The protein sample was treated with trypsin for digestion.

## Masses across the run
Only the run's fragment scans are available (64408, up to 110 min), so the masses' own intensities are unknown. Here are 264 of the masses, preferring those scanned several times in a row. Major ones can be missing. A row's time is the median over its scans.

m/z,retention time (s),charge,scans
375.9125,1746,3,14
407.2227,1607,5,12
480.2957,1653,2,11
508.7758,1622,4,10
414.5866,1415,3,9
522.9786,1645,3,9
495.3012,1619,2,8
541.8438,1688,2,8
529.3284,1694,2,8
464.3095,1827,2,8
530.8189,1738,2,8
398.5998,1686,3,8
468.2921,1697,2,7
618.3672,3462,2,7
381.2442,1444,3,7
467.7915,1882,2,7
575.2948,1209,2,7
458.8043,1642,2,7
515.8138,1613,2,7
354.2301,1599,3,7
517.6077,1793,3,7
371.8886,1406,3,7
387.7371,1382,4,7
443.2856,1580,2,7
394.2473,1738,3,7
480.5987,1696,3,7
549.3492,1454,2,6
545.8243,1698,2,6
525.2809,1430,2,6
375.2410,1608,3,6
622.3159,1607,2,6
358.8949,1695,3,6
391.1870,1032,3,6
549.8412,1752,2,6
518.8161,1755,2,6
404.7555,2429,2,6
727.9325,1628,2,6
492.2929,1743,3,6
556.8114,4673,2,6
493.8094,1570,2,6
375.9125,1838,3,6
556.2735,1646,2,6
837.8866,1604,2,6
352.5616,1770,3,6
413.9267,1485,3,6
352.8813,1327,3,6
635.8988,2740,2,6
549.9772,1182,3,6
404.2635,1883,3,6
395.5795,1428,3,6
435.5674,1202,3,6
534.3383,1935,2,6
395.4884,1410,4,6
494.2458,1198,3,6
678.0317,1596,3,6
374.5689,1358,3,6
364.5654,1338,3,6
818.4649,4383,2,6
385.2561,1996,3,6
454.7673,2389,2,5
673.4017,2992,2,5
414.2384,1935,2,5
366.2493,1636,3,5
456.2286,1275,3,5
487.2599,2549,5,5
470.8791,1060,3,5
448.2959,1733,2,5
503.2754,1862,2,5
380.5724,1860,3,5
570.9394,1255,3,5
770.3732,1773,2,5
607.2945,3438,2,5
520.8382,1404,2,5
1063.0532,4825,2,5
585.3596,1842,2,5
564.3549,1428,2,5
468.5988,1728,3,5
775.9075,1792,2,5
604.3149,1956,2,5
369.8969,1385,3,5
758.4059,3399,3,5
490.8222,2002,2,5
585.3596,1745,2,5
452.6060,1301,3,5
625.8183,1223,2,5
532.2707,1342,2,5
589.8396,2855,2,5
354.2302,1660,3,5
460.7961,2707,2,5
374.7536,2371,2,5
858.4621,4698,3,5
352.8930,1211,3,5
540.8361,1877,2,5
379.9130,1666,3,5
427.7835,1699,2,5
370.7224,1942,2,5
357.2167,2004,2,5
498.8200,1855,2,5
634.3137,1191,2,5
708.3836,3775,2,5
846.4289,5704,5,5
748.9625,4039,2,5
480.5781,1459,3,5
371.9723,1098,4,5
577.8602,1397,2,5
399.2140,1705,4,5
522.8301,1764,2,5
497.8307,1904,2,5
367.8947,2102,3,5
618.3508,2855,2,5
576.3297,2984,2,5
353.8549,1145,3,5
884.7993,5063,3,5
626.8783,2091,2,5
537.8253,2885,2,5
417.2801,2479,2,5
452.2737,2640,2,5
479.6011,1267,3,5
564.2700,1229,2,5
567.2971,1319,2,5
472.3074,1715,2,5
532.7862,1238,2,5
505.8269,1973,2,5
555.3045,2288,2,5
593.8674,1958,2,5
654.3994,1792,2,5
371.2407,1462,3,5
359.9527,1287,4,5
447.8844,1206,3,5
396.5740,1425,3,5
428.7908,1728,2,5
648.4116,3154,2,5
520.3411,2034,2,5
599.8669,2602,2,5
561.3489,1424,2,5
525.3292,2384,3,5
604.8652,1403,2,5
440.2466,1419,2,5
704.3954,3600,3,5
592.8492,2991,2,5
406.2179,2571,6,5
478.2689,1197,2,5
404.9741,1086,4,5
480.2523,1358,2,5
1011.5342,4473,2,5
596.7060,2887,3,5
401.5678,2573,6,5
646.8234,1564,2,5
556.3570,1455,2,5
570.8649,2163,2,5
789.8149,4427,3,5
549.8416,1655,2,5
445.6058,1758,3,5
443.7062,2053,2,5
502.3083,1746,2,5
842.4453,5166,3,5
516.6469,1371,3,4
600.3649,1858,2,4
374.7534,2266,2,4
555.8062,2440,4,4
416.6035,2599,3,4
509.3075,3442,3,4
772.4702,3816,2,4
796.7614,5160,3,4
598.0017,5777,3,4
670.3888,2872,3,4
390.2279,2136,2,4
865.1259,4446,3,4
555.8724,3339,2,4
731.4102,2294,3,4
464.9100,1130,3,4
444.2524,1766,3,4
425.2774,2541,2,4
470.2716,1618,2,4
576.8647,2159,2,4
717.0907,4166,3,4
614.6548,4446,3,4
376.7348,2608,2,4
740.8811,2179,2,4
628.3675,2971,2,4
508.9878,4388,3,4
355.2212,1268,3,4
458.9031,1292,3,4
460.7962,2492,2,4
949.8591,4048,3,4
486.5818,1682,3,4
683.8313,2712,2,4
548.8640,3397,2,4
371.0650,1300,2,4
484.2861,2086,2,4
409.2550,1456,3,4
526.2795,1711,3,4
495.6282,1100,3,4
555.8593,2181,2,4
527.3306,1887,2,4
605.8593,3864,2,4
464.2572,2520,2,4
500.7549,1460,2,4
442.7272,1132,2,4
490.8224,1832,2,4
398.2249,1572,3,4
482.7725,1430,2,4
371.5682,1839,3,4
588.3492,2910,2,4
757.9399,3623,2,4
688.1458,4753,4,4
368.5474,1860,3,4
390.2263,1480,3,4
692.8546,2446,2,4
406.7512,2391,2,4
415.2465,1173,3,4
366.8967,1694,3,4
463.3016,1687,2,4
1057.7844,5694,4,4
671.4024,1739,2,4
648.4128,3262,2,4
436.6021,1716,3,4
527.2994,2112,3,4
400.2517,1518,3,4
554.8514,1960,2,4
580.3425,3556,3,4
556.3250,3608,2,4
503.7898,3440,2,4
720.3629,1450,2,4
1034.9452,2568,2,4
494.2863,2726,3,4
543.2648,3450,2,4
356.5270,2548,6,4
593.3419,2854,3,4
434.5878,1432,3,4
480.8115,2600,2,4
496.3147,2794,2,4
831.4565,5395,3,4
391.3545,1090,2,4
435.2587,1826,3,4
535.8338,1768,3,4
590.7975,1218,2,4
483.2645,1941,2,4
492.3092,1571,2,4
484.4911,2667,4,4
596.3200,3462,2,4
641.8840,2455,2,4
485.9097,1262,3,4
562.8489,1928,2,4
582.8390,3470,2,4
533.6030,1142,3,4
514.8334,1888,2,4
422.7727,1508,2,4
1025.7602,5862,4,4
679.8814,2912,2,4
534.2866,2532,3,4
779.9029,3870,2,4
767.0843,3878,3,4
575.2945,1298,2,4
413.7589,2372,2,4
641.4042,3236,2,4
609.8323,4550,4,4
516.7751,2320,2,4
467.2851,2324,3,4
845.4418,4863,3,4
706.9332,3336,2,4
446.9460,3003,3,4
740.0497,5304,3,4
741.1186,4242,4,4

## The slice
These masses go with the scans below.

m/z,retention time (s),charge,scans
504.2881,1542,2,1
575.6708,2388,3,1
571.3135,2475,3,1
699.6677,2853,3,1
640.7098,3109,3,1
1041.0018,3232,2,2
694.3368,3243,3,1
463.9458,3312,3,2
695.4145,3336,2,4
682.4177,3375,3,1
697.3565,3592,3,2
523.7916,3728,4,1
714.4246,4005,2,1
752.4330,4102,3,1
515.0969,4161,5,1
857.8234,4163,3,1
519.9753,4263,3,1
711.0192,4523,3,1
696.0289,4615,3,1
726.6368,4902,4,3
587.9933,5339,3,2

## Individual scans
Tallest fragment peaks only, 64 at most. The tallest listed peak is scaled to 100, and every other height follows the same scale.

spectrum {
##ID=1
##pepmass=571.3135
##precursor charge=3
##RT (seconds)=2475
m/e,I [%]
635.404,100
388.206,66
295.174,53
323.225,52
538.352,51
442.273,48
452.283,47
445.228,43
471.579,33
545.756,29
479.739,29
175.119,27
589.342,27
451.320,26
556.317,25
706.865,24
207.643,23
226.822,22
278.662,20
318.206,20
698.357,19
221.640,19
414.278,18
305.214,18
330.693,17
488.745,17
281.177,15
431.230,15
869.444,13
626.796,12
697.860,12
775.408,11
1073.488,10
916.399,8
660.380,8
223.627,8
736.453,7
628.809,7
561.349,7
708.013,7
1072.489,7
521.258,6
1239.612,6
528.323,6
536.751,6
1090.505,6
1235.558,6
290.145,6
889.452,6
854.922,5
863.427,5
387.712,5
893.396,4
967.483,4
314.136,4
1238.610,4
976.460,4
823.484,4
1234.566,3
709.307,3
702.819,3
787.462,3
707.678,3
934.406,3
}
Call: [TMTpro]-FHADNSTPSK[TMTpro] [99%]
Matched peaks:
ion	m/z
y3	635.404
b4^2+	388.206
b2^2+	295.174
y2	538.352
b1	452.283
b5^2+	445.228
b6-H2O^2+	479.739
b2	589.342
y1	451.320
y3^2+	318.206
cleaved tag	305.214
b3^2+	330.693
b6^2+	488.745
b4	775.408
b3	660.380
y4	736.453
a2	561.349
b5	889.452
y5	823.484

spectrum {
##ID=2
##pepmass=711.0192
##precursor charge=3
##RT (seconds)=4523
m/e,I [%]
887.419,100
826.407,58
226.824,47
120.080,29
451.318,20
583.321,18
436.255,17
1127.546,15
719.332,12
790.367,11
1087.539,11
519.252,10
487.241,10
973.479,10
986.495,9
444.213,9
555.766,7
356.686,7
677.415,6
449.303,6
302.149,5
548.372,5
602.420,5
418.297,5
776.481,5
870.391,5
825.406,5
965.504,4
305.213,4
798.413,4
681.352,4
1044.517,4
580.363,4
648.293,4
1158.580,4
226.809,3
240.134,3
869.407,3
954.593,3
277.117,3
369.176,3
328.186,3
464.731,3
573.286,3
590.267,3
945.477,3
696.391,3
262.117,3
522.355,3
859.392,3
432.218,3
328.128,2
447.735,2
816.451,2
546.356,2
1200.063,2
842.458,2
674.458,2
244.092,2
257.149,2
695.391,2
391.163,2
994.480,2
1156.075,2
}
Call: [TMTpro]-MFENFATVPAAESQER [99%]
Matched peaks:
ion	m/z
y8	887.419
b4	826.407
immonium F	120.080
b2	583.321
b1	436.255
b7-H2O	1127.546
y6	719.332
y7	790.367
y10	1087.539
y4	519.252
b5	973.479
y9	986.495
y8^2+	444.213
y8-NH3	870.391
cleaved tag	305.213
a4	798.413
b6	1044.517
y5	648.293
y11	1158.580
int. PAA	240.134
y8-H2O	869.407
int. FE	277.117
int. PAAE	369.176
a5	945.477
int. NF	262.117
y3	432.218
int. EN	244.092
int. FEN	391.163

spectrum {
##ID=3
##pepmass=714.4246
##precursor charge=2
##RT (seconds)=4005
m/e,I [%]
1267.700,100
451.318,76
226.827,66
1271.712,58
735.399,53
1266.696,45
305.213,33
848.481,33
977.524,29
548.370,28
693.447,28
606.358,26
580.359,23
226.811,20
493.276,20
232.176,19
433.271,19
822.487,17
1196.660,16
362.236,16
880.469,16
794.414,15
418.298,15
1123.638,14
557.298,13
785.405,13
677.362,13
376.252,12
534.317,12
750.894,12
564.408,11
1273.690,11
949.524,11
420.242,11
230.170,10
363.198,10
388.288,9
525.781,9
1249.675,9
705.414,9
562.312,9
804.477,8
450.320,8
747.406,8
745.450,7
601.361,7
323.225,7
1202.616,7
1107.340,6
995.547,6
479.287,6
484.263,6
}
Call: [TMTpro]-GMIELQ[Deamidated]K[TMTpro] [99%]
Matched peaks:
ion	m/z
y1	451.318
b4	735.399
cleaved tag	305.213
b5	848.481
b6	977.524
y3	693.447
b3	606.358
y2	580.359
b2	493.276
y4	822.487
b1	362.236
a6	949.524
parent-H2O^2+	705.414
y4-H2O	804.477

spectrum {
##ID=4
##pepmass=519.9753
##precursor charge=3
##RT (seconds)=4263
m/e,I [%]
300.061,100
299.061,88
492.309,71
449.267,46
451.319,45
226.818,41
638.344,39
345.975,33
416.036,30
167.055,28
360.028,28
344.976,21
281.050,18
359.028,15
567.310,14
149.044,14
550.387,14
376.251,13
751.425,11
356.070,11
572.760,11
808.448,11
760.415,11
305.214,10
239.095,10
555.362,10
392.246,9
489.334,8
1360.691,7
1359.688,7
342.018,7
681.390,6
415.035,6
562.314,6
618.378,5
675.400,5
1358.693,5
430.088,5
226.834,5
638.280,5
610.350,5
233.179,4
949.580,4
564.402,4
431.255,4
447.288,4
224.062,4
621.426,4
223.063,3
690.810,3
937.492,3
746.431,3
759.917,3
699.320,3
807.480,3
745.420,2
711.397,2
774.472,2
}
Call: [TMTpro]-FN[Deamidated]AIGEAVK[TMTpro] [98%]
Matched peaks:
ion	m/z
y1	451.319
b3	638.344
b2	567.310
y2	550.387
b4	751.425
b5	808.448
cleaved tag	305.214
a3	610.350
y3	621.426
b6	937.492
y5	807.480

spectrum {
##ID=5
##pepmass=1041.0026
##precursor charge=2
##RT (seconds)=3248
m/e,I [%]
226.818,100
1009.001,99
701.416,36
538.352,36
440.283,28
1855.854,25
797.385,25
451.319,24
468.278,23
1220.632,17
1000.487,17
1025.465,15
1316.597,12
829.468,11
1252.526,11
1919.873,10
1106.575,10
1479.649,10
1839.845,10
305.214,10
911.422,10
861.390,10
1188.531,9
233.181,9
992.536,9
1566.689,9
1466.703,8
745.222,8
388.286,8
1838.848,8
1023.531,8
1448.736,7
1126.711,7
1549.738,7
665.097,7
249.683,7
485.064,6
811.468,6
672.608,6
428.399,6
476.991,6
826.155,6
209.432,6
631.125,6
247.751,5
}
Call: [TMTpro]-YM[Oxidation]MDNNYQYSK[TMTpro] [75%]; or [TMTpro]-YMM[Oxidation]DNNYQYSK[TMTpro] [20%]
Too few site-determining ions to place the modification firmly.
Matched peaks (top candidate):
ion	m/z
parent-CH4SO^2+	1009.001
y3	701.416
y2	538.352
a1	440.283
b4-CH4SO	797.385
y1	451.319
b1	468.278
y7	1220.632
b6-CH4SO	1025.465
b8-CH4SO	1316.597
y4	829.468
b7	1252.526
y6	1106.575
b9-CH4SO	1479.649
cleaved tag	305.214
b5-CH4SO	911.422
b4	861.390
b7-CH4SO	1188.531
y5	992.536
b10-CH4SO	1566.689
y9	1466.703
y4-H2O	811.468

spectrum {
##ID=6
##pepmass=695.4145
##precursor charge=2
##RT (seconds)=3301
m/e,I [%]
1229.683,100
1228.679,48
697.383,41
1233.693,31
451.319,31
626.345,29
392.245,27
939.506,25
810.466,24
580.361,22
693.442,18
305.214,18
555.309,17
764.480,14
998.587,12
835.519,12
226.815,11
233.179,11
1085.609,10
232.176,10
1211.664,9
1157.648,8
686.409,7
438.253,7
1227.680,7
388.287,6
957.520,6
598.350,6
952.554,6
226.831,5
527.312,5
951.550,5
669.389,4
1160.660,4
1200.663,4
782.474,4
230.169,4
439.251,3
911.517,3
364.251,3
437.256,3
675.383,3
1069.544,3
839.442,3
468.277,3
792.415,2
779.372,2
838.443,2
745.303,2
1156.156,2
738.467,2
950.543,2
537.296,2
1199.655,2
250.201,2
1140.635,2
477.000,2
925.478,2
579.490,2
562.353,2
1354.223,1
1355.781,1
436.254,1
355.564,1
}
Call: [TMTpro]-SYAALEK[TMTpro] [99%]
Matched peaks:
ion	m/z
b4	697.383
y1	451.319
b3	626.345
b1	392.245
b6	939.506
b5	810.466
y2	580.361
y3	693.442
cleaved tag	305.214
b2	555.309
y4	764.480
y6	998.587
y5	835.519
parent-H2O^2+	686.409
a3	598.350
a2	527.312
a4	669.389
a5	782.474
a6	911.517
a1	364.251
b2-H2O	537.296
y2-H2O	562.353

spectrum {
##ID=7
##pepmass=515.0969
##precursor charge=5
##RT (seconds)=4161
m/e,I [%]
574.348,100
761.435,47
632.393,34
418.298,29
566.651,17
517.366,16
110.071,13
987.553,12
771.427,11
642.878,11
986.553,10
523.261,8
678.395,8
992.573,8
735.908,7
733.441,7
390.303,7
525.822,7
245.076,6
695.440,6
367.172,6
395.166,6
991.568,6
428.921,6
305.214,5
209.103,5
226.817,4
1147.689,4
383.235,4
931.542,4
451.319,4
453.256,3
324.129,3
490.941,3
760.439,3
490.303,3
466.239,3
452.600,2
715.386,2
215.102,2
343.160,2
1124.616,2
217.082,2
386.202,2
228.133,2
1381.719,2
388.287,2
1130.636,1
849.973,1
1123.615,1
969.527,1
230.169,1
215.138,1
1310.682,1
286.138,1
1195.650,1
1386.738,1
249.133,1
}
Call: [TMTpro]-IVDELGVADAHPAGARPFK[TMTpro] [99%]
Matched peaks:
ion	m/z
y8^2+	574.348
b4	761.435
b3	632.393
b1	418.298
y14^3+	566.651
b2	517.366
immonium H	110.071
y12^2+	771.427
y9^2+	642.878
y10^2+	678.395
y11^2+	735.908
a4	733.441
a1	390.303
y7^2+	525.822
int. DE	245.076
y3	695.440
int. ADAH	395.166
y9^3+	428.921
cleaved tag	305.214
int. AH	209.103
y8	1147.689
y8^3+	383.235
b6	931.542
y1	451.319
int. PAGAR	453.256
int. DAH	324.129
y11^3+	490.941
y6^2+	490.303
y10^3+	452.600
int. VD	215.102
int. GVAD	343.160
int. DE-CO	217.082
int. GVA	228.133
int. VAD	286.138

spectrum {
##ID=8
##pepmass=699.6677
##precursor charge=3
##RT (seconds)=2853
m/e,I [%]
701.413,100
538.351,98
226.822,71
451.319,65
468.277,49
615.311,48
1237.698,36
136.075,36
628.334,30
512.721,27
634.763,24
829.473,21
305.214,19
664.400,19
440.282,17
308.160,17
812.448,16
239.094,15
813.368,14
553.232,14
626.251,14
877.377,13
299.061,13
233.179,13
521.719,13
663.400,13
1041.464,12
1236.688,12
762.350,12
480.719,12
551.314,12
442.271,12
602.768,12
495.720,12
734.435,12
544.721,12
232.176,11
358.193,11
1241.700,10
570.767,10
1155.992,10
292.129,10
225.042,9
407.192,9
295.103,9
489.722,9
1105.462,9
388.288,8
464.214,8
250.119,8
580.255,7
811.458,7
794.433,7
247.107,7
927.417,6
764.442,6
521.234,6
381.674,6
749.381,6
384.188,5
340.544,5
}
Call: [TMTpro]-YM[Oxidation]M[Oxidation]DNNYQYSK[TMTpro] [99%]
Matched peaks:
ion	m/z
y3	701.413
y2	538.351
y1	451.319
b1	468.277
b2	615.311
immonium Y	136.075
y4	829.473
cleaved tag	305.214
a1	440.282
y4-NH3	812.448
b4	877.377
b6-CH4SO	1041.464
b3	762.350
b2-CH4SO	551.314
int. YQ	292.129
b6	1105.462
y4-H2O	811.458
b5-CH4SO	927.417

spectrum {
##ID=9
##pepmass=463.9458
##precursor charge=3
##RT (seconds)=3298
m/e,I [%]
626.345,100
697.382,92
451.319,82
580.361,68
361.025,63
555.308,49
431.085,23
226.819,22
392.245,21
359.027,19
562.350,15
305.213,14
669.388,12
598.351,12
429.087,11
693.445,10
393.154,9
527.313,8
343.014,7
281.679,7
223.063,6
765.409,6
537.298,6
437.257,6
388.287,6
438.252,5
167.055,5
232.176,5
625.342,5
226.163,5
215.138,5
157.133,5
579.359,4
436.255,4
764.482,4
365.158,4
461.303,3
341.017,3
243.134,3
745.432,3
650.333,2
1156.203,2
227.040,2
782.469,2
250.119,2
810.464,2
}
Same neutral mass as scan 6, in a different charge state and at about the same time. The peaks in common include scan 6's b2, b3, b4, b5, y1, y2, y3 and y4.
Call: [TMTpro]-SYAALEK[TMTpro] [99%]
Matched peaks:
ion	m/z
b3	626.345
b4	697.382
y1	451.319
y2	580.361
b2	555.308
b1	392.245
y2-H2O	562.350
cleaved tag	305.213
a4	669.388
a3	598.351
y3	693.445
a2	527.313
y2-H2O^2+	281.679
b2-H2O	537.298
y1^2+	226.163
int. LE-CO	215.138
y4	764.482
int. LE	243.134
a5	782.469
b5	810.464

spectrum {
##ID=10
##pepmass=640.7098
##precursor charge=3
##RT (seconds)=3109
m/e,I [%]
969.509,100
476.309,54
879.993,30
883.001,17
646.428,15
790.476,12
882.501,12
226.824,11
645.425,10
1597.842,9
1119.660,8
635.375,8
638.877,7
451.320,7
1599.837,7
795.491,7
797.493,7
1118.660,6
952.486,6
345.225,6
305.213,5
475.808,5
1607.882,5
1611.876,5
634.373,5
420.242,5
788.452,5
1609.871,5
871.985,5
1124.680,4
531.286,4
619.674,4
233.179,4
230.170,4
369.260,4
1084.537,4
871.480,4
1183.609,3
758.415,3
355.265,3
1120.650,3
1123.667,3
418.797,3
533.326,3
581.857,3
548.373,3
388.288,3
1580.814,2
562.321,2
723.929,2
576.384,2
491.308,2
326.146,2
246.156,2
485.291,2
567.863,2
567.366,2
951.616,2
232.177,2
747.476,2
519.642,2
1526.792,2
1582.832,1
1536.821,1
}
Call: [TMTpro]-K[TMTpro]VDPNNLGEVAR [99%]
Matched peaks:
ion	m/z
y9	969.509
b3^2+	476.309
b6^2+	638.877
y9-NH3	952.486
y3	345.225
cleaved tag	305.213
b9^2+	788.452
y5	531.286
b1^2+	369.260
y10	1084.537
y11	1183.609
y7	758.415
b2^2+	418.797
b5^2+	581.857
b8^2+	723.929
int. PNN	326.146
y2	246.156
b3	951.616

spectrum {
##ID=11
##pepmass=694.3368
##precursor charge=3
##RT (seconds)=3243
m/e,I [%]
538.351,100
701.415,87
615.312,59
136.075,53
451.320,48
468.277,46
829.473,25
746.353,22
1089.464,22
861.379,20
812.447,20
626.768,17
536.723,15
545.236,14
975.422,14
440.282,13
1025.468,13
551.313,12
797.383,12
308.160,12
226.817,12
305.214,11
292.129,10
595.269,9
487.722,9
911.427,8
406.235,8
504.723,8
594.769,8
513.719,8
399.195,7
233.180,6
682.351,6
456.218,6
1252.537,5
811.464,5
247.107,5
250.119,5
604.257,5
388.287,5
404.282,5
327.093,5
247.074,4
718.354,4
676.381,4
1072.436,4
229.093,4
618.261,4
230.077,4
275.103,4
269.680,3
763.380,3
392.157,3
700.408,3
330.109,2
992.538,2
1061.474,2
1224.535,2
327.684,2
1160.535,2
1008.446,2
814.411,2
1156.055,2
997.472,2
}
Compared with scan 8, this peptide measures about 15.99 Da lighter. The peaks in common include scan 8's b1, b2, y1, y2, y3 and y4. Moved by the same mass: that scan's b3 to 746.353, b4 to 861.379, b6 to 1089.464.
Call: [TMTpro]-YM[Oxidation]MDNNYQYSK[TMTpro] [99%]
Matched peaks:
ion	m/z
y2	538.351
y3	701.415
b2	615.312
immonium Y	136.075
y1	451.320
b1	468.277
y4	829.473
b3	746.353
b6	1089.464
b4	861.379
y4-NH3	812.447
b5	975.422
a1	440.282
b6-CH4SO	1025.468
b2-CH4SO	551.313
b4-CH4SO	797.383
cleaved tag	305.214
int. YQ	292.129
b5-CH4SO	911.427
y4-H2O^2+	406.235
b3-CH4SO	682.351
b7	1252.537
y4-H2O	811.464
int. MD	247.074
a3	718.354
b6-NH3	1072.436
int. NN	229.093
int. DN	230.077
y2^2+	269.680
int. NNY	392.157
y5	992.538
a6	1061.474
a7	1224.535

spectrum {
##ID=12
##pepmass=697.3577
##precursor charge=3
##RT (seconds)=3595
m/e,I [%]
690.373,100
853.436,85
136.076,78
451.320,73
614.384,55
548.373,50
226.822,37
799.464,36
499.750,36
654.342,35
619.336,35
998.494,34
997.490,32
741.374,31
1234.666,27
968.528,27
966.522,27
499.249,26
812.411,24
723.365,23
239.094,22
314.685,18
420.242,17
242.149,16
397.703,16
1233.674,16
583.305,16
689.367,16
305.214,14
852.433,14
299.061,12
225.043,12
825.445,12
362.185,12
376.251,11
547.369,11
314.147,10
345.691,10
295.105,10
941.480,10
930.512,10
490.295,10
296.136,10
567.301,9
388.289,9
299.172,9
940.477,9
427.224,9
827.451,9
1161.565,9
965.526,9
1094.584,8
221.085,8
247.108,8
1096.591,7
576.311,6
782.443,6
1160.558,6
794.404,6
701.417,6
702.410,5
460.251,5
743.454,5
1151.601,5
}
Call: [TMTpro]-DYASAQGYMGQYK[TMTpro] [99%]
Matched peaks:
ion	m/z
immonium Y	136.076
y1	451.320
y2	614.384
y4	799.464
b3	654.342
b7 M+1	998.494
b7	997.490
b4	741.374
b5	812.411
b4-H2O	723.365
b1	420.242
b2	583.305
cleaved tag	305.214
b6 M+1	941.480
y5	930.512
b6	940.477
b8 M+1	1161.565
y4-NH3	782.443
b8	1160.558
b5-H2O	794.404

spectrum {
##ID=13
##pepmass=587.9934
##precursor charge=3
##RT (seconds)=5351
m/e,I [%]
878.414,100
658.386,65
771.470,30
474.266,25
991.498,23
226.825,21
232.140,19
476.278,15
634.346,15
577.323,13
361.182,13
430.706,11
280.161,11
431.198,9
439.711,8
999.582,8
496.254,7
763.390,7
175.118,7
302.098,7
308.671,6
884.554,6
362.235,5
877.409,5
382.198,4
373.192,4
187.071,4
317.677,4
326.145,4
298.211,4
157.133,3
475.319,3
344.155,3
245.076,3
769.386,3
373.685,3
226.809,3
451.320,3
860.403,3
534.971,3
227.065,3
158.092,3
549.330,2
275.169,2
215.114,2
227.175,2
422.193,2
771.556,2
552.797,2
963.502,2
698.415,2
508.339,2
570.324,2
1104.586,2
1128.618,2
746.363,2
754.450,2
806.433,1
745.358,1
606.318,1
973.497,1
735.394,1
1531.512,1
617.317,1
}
Call: [TMTpro]-GNTGEN[Deamidated]LLALLEGR [99%]
Matched peaks:
ion	m/z
b6	878.414
y6	658.386
y7	771.470
y4	474.266
b7	991.498
y2	232.140
b2	476.278
b4	634.346
b3	577.323
y3	361.182
y9	999.582
b5	763.390
y1	175.118
int. GEN[Deamidated]	302.098
y8	884.554
b1	362.235
int. GE	187.071
int. LLA	298.211
y3-NH3	344.155
int. EN[Deamidated]	245.076
b6-H2O	860.403
int. EN[Deamidated]-H2O	227.065
y1-NH3	158.092
a3	549.330
y2-NH3	215.114
int. LL	227.175
a7	963.502
y5-NH3	570.324
b8	1104.586
y10	1128.618
b5-NH3	746.363
y7-NH3	754.450
b7-H2O	973.497
a5	735.394
b4-NH3	617.317

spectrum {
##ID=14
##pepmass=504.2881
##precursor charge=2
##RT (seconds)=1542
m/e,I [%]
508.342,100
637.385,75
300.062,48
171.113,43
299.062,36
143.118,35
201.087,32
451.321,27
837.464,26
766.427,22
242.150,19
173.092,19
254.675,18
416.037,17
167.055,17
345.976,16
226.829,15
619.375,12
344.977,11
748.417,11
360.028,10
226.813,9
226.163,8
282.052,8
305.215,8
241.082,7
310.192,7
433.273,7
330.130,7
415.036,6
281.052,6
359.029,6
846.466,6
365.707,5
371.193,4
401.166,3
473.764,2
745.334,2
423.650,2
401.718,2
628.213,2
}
Call: AVAEEGK[TMTpro] [99%]
Matched peaks:
ion	m/z
y2	508.342
y3	637.385
b2	171.113
a2	143.118
int. AE	201.087
y1	451.321
y5	837.464
y4	766.427
b3	242.150
int. AE-CO	173.092
y3-H2O	619.375
y4-H2O	748.417
cleaved tag	305.215
int. AEE	330.130
b4	371.193

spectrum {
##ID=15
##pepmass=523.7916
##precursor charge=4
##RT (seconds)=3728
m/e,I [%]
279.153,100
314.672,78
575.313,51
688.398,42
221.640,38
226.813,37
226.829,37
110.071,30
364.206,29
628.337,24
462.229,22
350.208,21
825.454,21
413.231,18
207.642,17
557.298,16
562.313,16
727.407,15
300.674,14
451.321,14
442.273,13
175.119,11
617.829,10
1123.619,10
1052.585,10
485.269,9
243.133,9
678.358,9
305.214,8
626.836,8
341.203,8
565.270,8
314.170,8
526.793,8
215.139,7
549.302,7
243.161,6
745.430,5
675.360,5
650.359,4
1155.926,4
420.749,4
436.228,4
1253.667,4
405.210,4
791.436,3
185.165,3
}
Call: [TMTpro]-HDAVLEAGGLHIIGTER [99%]
Matched peaks:
ion	m/z
b2^2+	279.153
b3^2+	314.672
y5	575.313
y6	688.398
b1^2+	221.640
immonium H	110.071
b4^2+	364.206
b3	628.337
y4	462.229
y7	825.454
y7^2+	413.231
b2	557.298
y11^2+	562.313
b4	727.407
b1	442.273
y1	175.119
y12-H2O^2+	617.829
y11	1123.619
y10	1052.585
b6^2+	485.269
int. LE	243.133
cleaved tag	305.214
y12^2+	626.836
int. LEA	314.170
y10^2+	526.793
int. LE-CO	215.139
b8^2+	549.302
b5^2+	420.749
y3	405.210

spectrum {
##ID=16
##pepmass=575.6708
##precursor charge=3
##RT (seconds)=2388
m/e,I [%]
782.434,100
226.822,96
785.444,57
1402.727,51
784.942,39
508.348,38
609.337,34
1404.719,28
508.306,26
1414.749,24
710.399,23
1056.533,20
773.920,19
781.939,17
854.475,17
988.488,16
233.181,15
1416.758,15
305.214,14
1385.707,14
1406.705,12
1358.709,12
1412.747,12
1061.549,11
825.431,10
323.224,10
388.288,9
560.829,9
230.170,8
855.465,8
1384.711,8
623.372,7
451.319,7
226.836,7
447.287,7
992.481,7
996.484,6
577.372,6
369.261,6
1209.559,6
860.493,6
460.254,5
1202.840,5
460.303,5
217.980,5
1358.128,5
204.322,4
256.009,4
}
Call: [TMTpro]-K[TMTpro]YDSDGK[TMTpro] [99%]
Matched peaks:
ion	m/z
b5^2+	609.337
b3^2+	508.306
y4	710.399
y6	988.488
cleaved tag	305.214
y5	825.431
y3	623.372
y1	451.319
b1^2+	369.261

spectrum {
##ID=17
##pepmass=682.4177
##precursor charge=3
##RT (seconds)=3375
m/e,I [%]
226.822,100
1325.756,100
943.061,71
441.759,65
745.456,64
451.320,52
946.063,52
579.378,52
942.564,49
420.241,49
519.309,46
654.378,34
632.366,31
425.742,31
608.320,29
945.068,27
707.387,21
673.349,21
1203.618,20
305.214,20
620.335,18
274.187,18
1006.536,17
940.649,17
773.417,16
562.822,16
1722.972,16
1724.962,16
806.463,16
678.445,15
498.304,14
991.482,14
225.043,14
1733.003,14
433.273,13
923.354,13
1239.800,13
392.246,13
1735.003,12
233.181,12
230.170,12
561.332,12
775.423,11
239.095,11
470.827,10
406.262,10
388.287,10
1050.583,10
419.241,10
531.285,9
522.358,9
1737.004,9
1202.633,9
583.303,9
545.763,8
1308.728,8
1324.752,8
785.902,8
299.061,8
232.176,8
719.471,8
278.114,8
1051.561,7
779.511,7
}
Call: [TMTpro]-STDVVAQ[Deamidated]VGK[TMTpro]K[TMTpro] [70%]
Matched peaks:
ion	m/z
y1	451.320
b3	608.320
b4	707.387
cleaved tag	305.214
b7	1006.536
y3	940.649
b5	806.463
y6	1239.800
b1	392.246
y3^2+	470.827
y8^2+	719.471

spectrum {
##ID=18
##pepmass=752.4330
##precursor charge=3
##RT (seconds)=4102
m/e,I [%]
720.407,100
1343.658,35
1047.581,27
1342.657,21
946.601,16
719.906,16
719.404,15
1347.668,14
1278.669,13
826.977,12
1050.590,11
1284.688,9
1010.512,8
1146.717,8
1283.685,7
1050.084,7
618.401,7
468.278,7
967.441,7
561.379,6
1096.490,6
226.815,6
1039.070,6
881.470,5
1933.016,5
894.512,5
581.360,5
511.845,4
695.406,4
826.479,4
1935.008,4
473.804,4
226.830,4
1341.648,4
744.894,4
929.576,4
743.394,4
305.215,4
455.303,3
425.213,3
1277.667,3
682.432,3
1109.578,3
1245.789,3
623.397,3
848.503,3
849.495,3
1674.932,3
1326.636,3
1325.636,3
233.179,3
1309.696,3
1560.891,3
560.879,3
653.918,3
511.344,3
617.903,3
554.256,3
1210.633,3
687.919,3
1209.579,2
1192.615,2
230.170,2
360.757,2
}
Call: [TMTpro]-YLNGEEVTVPELK[TMTpro]R [99%]
Matched peaks:
ion	m/z
y5	946.601
b6	1010.512
y7	1146.717
b1	468.278
b5	881.470
y13^2+	894.512
b2	581.360
b3	695.406
y5^2+	473.804
y5-NH3	929.576
cleaved tag	305.215
b7	1109.578
y8	1245.789
y8^2+	623.397
y12	1674.932
b9	1309.696
y11	1560.891
b8	1210.633
y9^2+	687.919
b8-H2O	1192.615
y3^2+	360.757
Likely co-fragmented peptide: [TMTpro]-K[TMTpro]ATIVNAGSSDFLEGEQVEYSR, charge 4, m/z 752.90; its peaks: y3 425.213, y4 554.256, y9 1096.490, y10 1209.579

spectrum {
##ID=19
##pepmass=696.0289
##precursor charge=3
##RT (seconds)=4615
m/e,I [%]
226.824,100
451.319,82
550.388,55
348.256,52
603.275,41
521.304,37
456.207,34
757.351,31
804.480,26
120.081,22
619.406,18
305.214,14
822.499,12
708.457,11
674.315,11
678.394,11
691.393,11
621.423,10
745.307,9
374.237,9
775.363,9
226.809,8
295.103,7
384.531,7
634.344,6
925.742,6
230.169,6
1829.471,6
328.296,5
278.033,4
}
Call: [TMTpro]-C[Trioxidation]FATVNFENSAVK[TMTpro] [90%]
Matched peaks:
ion	m/z
y1	451.319
y2	550.388
b2	603.275
b1	456.207
b4-H2O	757.351
immonium F	120.081
cleaved tag	305.214
y5	822.499
y4	708.457
b3	674.315
y3	621.423
b4	775.363

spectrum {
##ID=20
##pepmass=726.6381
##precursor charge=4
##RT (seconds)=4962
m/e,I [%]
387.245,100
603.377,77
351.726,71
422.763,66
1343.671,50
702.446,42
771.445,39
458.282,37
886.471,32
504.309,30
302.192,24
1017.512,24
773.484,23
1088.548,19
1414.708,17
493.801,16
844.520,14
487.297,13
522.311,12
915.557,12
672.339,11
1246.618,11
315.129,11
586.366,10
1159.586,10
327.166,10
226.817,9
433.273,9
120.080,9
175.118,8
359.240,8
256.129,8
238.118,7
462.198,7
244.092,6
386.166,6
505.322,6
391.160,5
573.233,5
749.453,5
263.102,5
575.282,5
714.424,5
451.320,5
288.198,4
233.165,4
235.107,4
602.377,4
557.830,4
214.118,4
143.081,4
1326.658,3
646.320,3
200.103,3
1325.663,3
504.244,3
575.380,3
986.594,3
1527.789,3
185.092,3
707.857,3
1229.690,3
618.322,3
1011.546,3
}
Call: [TMTpro]-QAVVAAAAGADFIAPSAAMDGQVQAIR [99%]
Matched peaks:
ion	m/z
b3	603.377
y13	1343.671
b4	702.446
y7	771.445
y8	886.471
b2	504.309
y9	1017.512
b5	773.484
y10	1088.548
y14	1414.708
b6	844.520
y4	487.297
b7	915.557
y13^2+	672.339
y12	1246.618
int. AGAD	315.129
y5	586.366
y11	1159.586
int. APSA	327.166
b1	433.273
immonium F	120.080
y1	175.118
y3	359.240
int. APS	256.129
int. APS-H2O	238.118
int. GAD	244.092
int. GADF	391.160
int. PSAAMD	573.233
int. DF	263.102
y6	714.424
int. DF-CO	235.107
int. AAA	214.118
int. AA	143.081
y13-H2O M+1	1326.658
int. QA	200.103
y13-H2O	1325.663
a3	575.380
b8	986.594
y15	1527.789
int. PS	185.092
y14^2+	707.857

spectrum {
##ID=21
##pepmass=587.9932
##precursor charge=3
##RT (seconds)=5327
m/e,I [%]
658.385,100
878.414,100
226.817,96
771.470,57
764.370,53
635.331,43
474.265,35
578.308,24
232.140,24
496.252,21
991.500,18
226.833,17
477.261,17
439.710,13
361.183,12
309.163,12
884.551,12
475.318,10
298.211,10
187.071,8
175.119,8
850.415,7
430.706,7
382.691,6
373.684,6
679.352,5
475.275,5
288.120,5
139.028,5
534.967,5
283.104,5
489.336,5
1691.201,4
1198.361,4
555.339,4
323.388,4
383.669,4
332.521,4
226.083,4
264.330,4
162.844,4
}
The same precursor as scan 13 and at about the same time. A modification may sit on another residue here, which would move the fragments between the two sites. Recurring here: that scan's b7, y1, y2, y3, y4, y6, y7 and y8.
Call: [TMTpro]-GN[Deamidated]TGENLLALLEGR [98%]
Matched peaks:
ion	m/z
y6	658.385
b6	878.414
y7	771.470
b5	764.370
b4	635.331
y4	474.265
b3	578.308
y2	232.140
b7	991.500
b2	477.261
y3	361.183
y8	884.551
int. LLA	298.211
int. GE	187.071
y1	175.119
a6	850.415
int. TGE	288.120

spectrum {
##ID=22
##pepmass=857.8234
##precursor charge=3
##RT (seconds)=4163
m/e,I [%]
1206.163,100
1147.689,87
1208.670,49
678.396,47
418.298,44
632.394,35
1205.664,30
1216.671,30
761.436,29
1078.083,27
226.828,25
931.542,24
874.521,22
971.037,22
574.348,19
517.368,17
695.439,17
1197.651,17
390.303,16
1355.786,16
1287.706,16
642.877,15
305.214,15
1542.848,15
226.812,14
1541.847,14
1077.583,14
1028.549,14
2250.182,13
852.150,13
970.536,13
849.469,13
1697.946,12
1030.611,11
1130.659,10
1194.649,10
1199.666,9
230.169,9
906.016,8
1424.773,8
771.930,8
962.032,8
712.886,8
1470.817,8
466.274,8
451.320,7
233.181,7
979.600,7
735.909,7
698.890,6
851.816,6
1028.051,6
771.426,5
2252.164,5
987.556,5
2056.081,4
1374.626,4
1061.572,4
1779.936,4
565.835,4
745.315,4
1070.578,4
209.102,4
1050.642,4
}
The same neutral mass as scan 7, at another charge and at about the same time. The peaks in common include that scan's y1, y3, y8, y8^2+, y9^2+, y10^2+, y11^2+ and y12^2+.
Call: [TMTpro]-IVDELGVADAHPAGARPFK[TMTpro] [99%]
Matched peaks:
ion	m/z
y8	1147.689
y10^2+	678.396
b1	418.298
b3	632.394
b9	1216.671
b4	761.436
y18^2+ M+1	1078.083
b6	931.542
b5	874.521
y16^2+ M+1	971.037
y8^2+	574.348
b2	517.368
y3	695.439
a1	390.303
y10	1355.786
b10	1287.706
y9^2+	642.877
cleaved tag	305.214
y12 M+1	1542.848
y12	1541.847
y18^2+	1077.583
y17^2+ M+1	1028.549
parent-NH3^3+	852.150
y16^2+	970.536
y14^2+	849.469
y14	1697.946
b7	1030.611
y8-NH3	1130.659
y15^2+	906.016
b11	1424.773
y12^2+ M+1	771.930
y16-NH3^2+	962.032
b11^2+	712.886
y11	1470.817
y1	451.320
y6	979.600
y11^2+	735.909
parent-H2O^3+	851.816
y17^2+	1028.051
y12^2+	771.426
y8-NH3^2+	565.835
int. AH	209.102
y7	1050.642

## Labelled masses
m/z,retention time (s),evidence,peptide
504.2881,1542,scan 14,AVAEEGK[TMTpro]
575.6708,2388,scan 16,[TMTpro]-K[TMTpro]YDSDGK[TMTpro]
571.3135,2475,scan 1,[TMTpro]-FHADNSTPSK[TMTpro]
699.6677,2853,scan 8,[TMTpro]-YM[Oxidation]M[Oxidation]DNNYQYSK[TMTpro]
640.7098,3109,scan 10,[TMTpro]-K[TMTpro]VDPNNLGEVAR
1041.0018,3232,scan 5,[TMTpro]-YM[Oxidation]MDNNYQYSK[TMTpro] (site uncertain)
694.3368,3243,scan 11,[TMTpro]-YM[Oxidation]MDNNYQYSK[TMTpro]
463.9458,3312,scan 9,[TMTpro]-SYAALEK[TMTpro]
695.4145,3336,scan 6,[TMTpro]-SYAALEK[TMTpro]
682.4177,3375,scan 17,[TMTpro]-STDVVAQ[Deamidated]VGK[TMTpro]K[TMTpro] (uncertain)
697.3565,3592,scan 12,[TMTpro]-DYASAQGYMGQYK[TMTpro]
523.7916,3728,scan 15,[TMTpro]-HDAVLEAGGLHIIGTER
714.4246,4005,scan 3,[TMTpro]-GMIELQ[Deamidated]K[TMTpro]
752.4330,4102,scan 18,[TMTpro]-YLNGEEVTVPELK[TMTpro]R
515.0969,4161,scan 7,[TMTpro]-IVDELGVADAHPAGARPFK[TMTpro]
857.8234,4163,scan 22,[TMTpro]-IVDELGVADAHPAGARPFK[TMTpro]
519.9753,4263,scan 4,[TMTpro]-FN[Deamidated]AIGEAVK[TMTpro]
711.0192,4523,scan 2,[TMTpro]-MFENFATVPAAESQER
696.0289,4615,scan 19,[TMTpro]-C[Trioxidation]FATVNFENSAVK[TMTpro]
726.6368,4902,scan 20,[TMTpro]-QAVVAAAAGADFIAPSAAMDGQVQAIR
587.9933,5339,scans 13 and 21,[TMTpro]-GNTGEN[Deamidated]LLALLEGR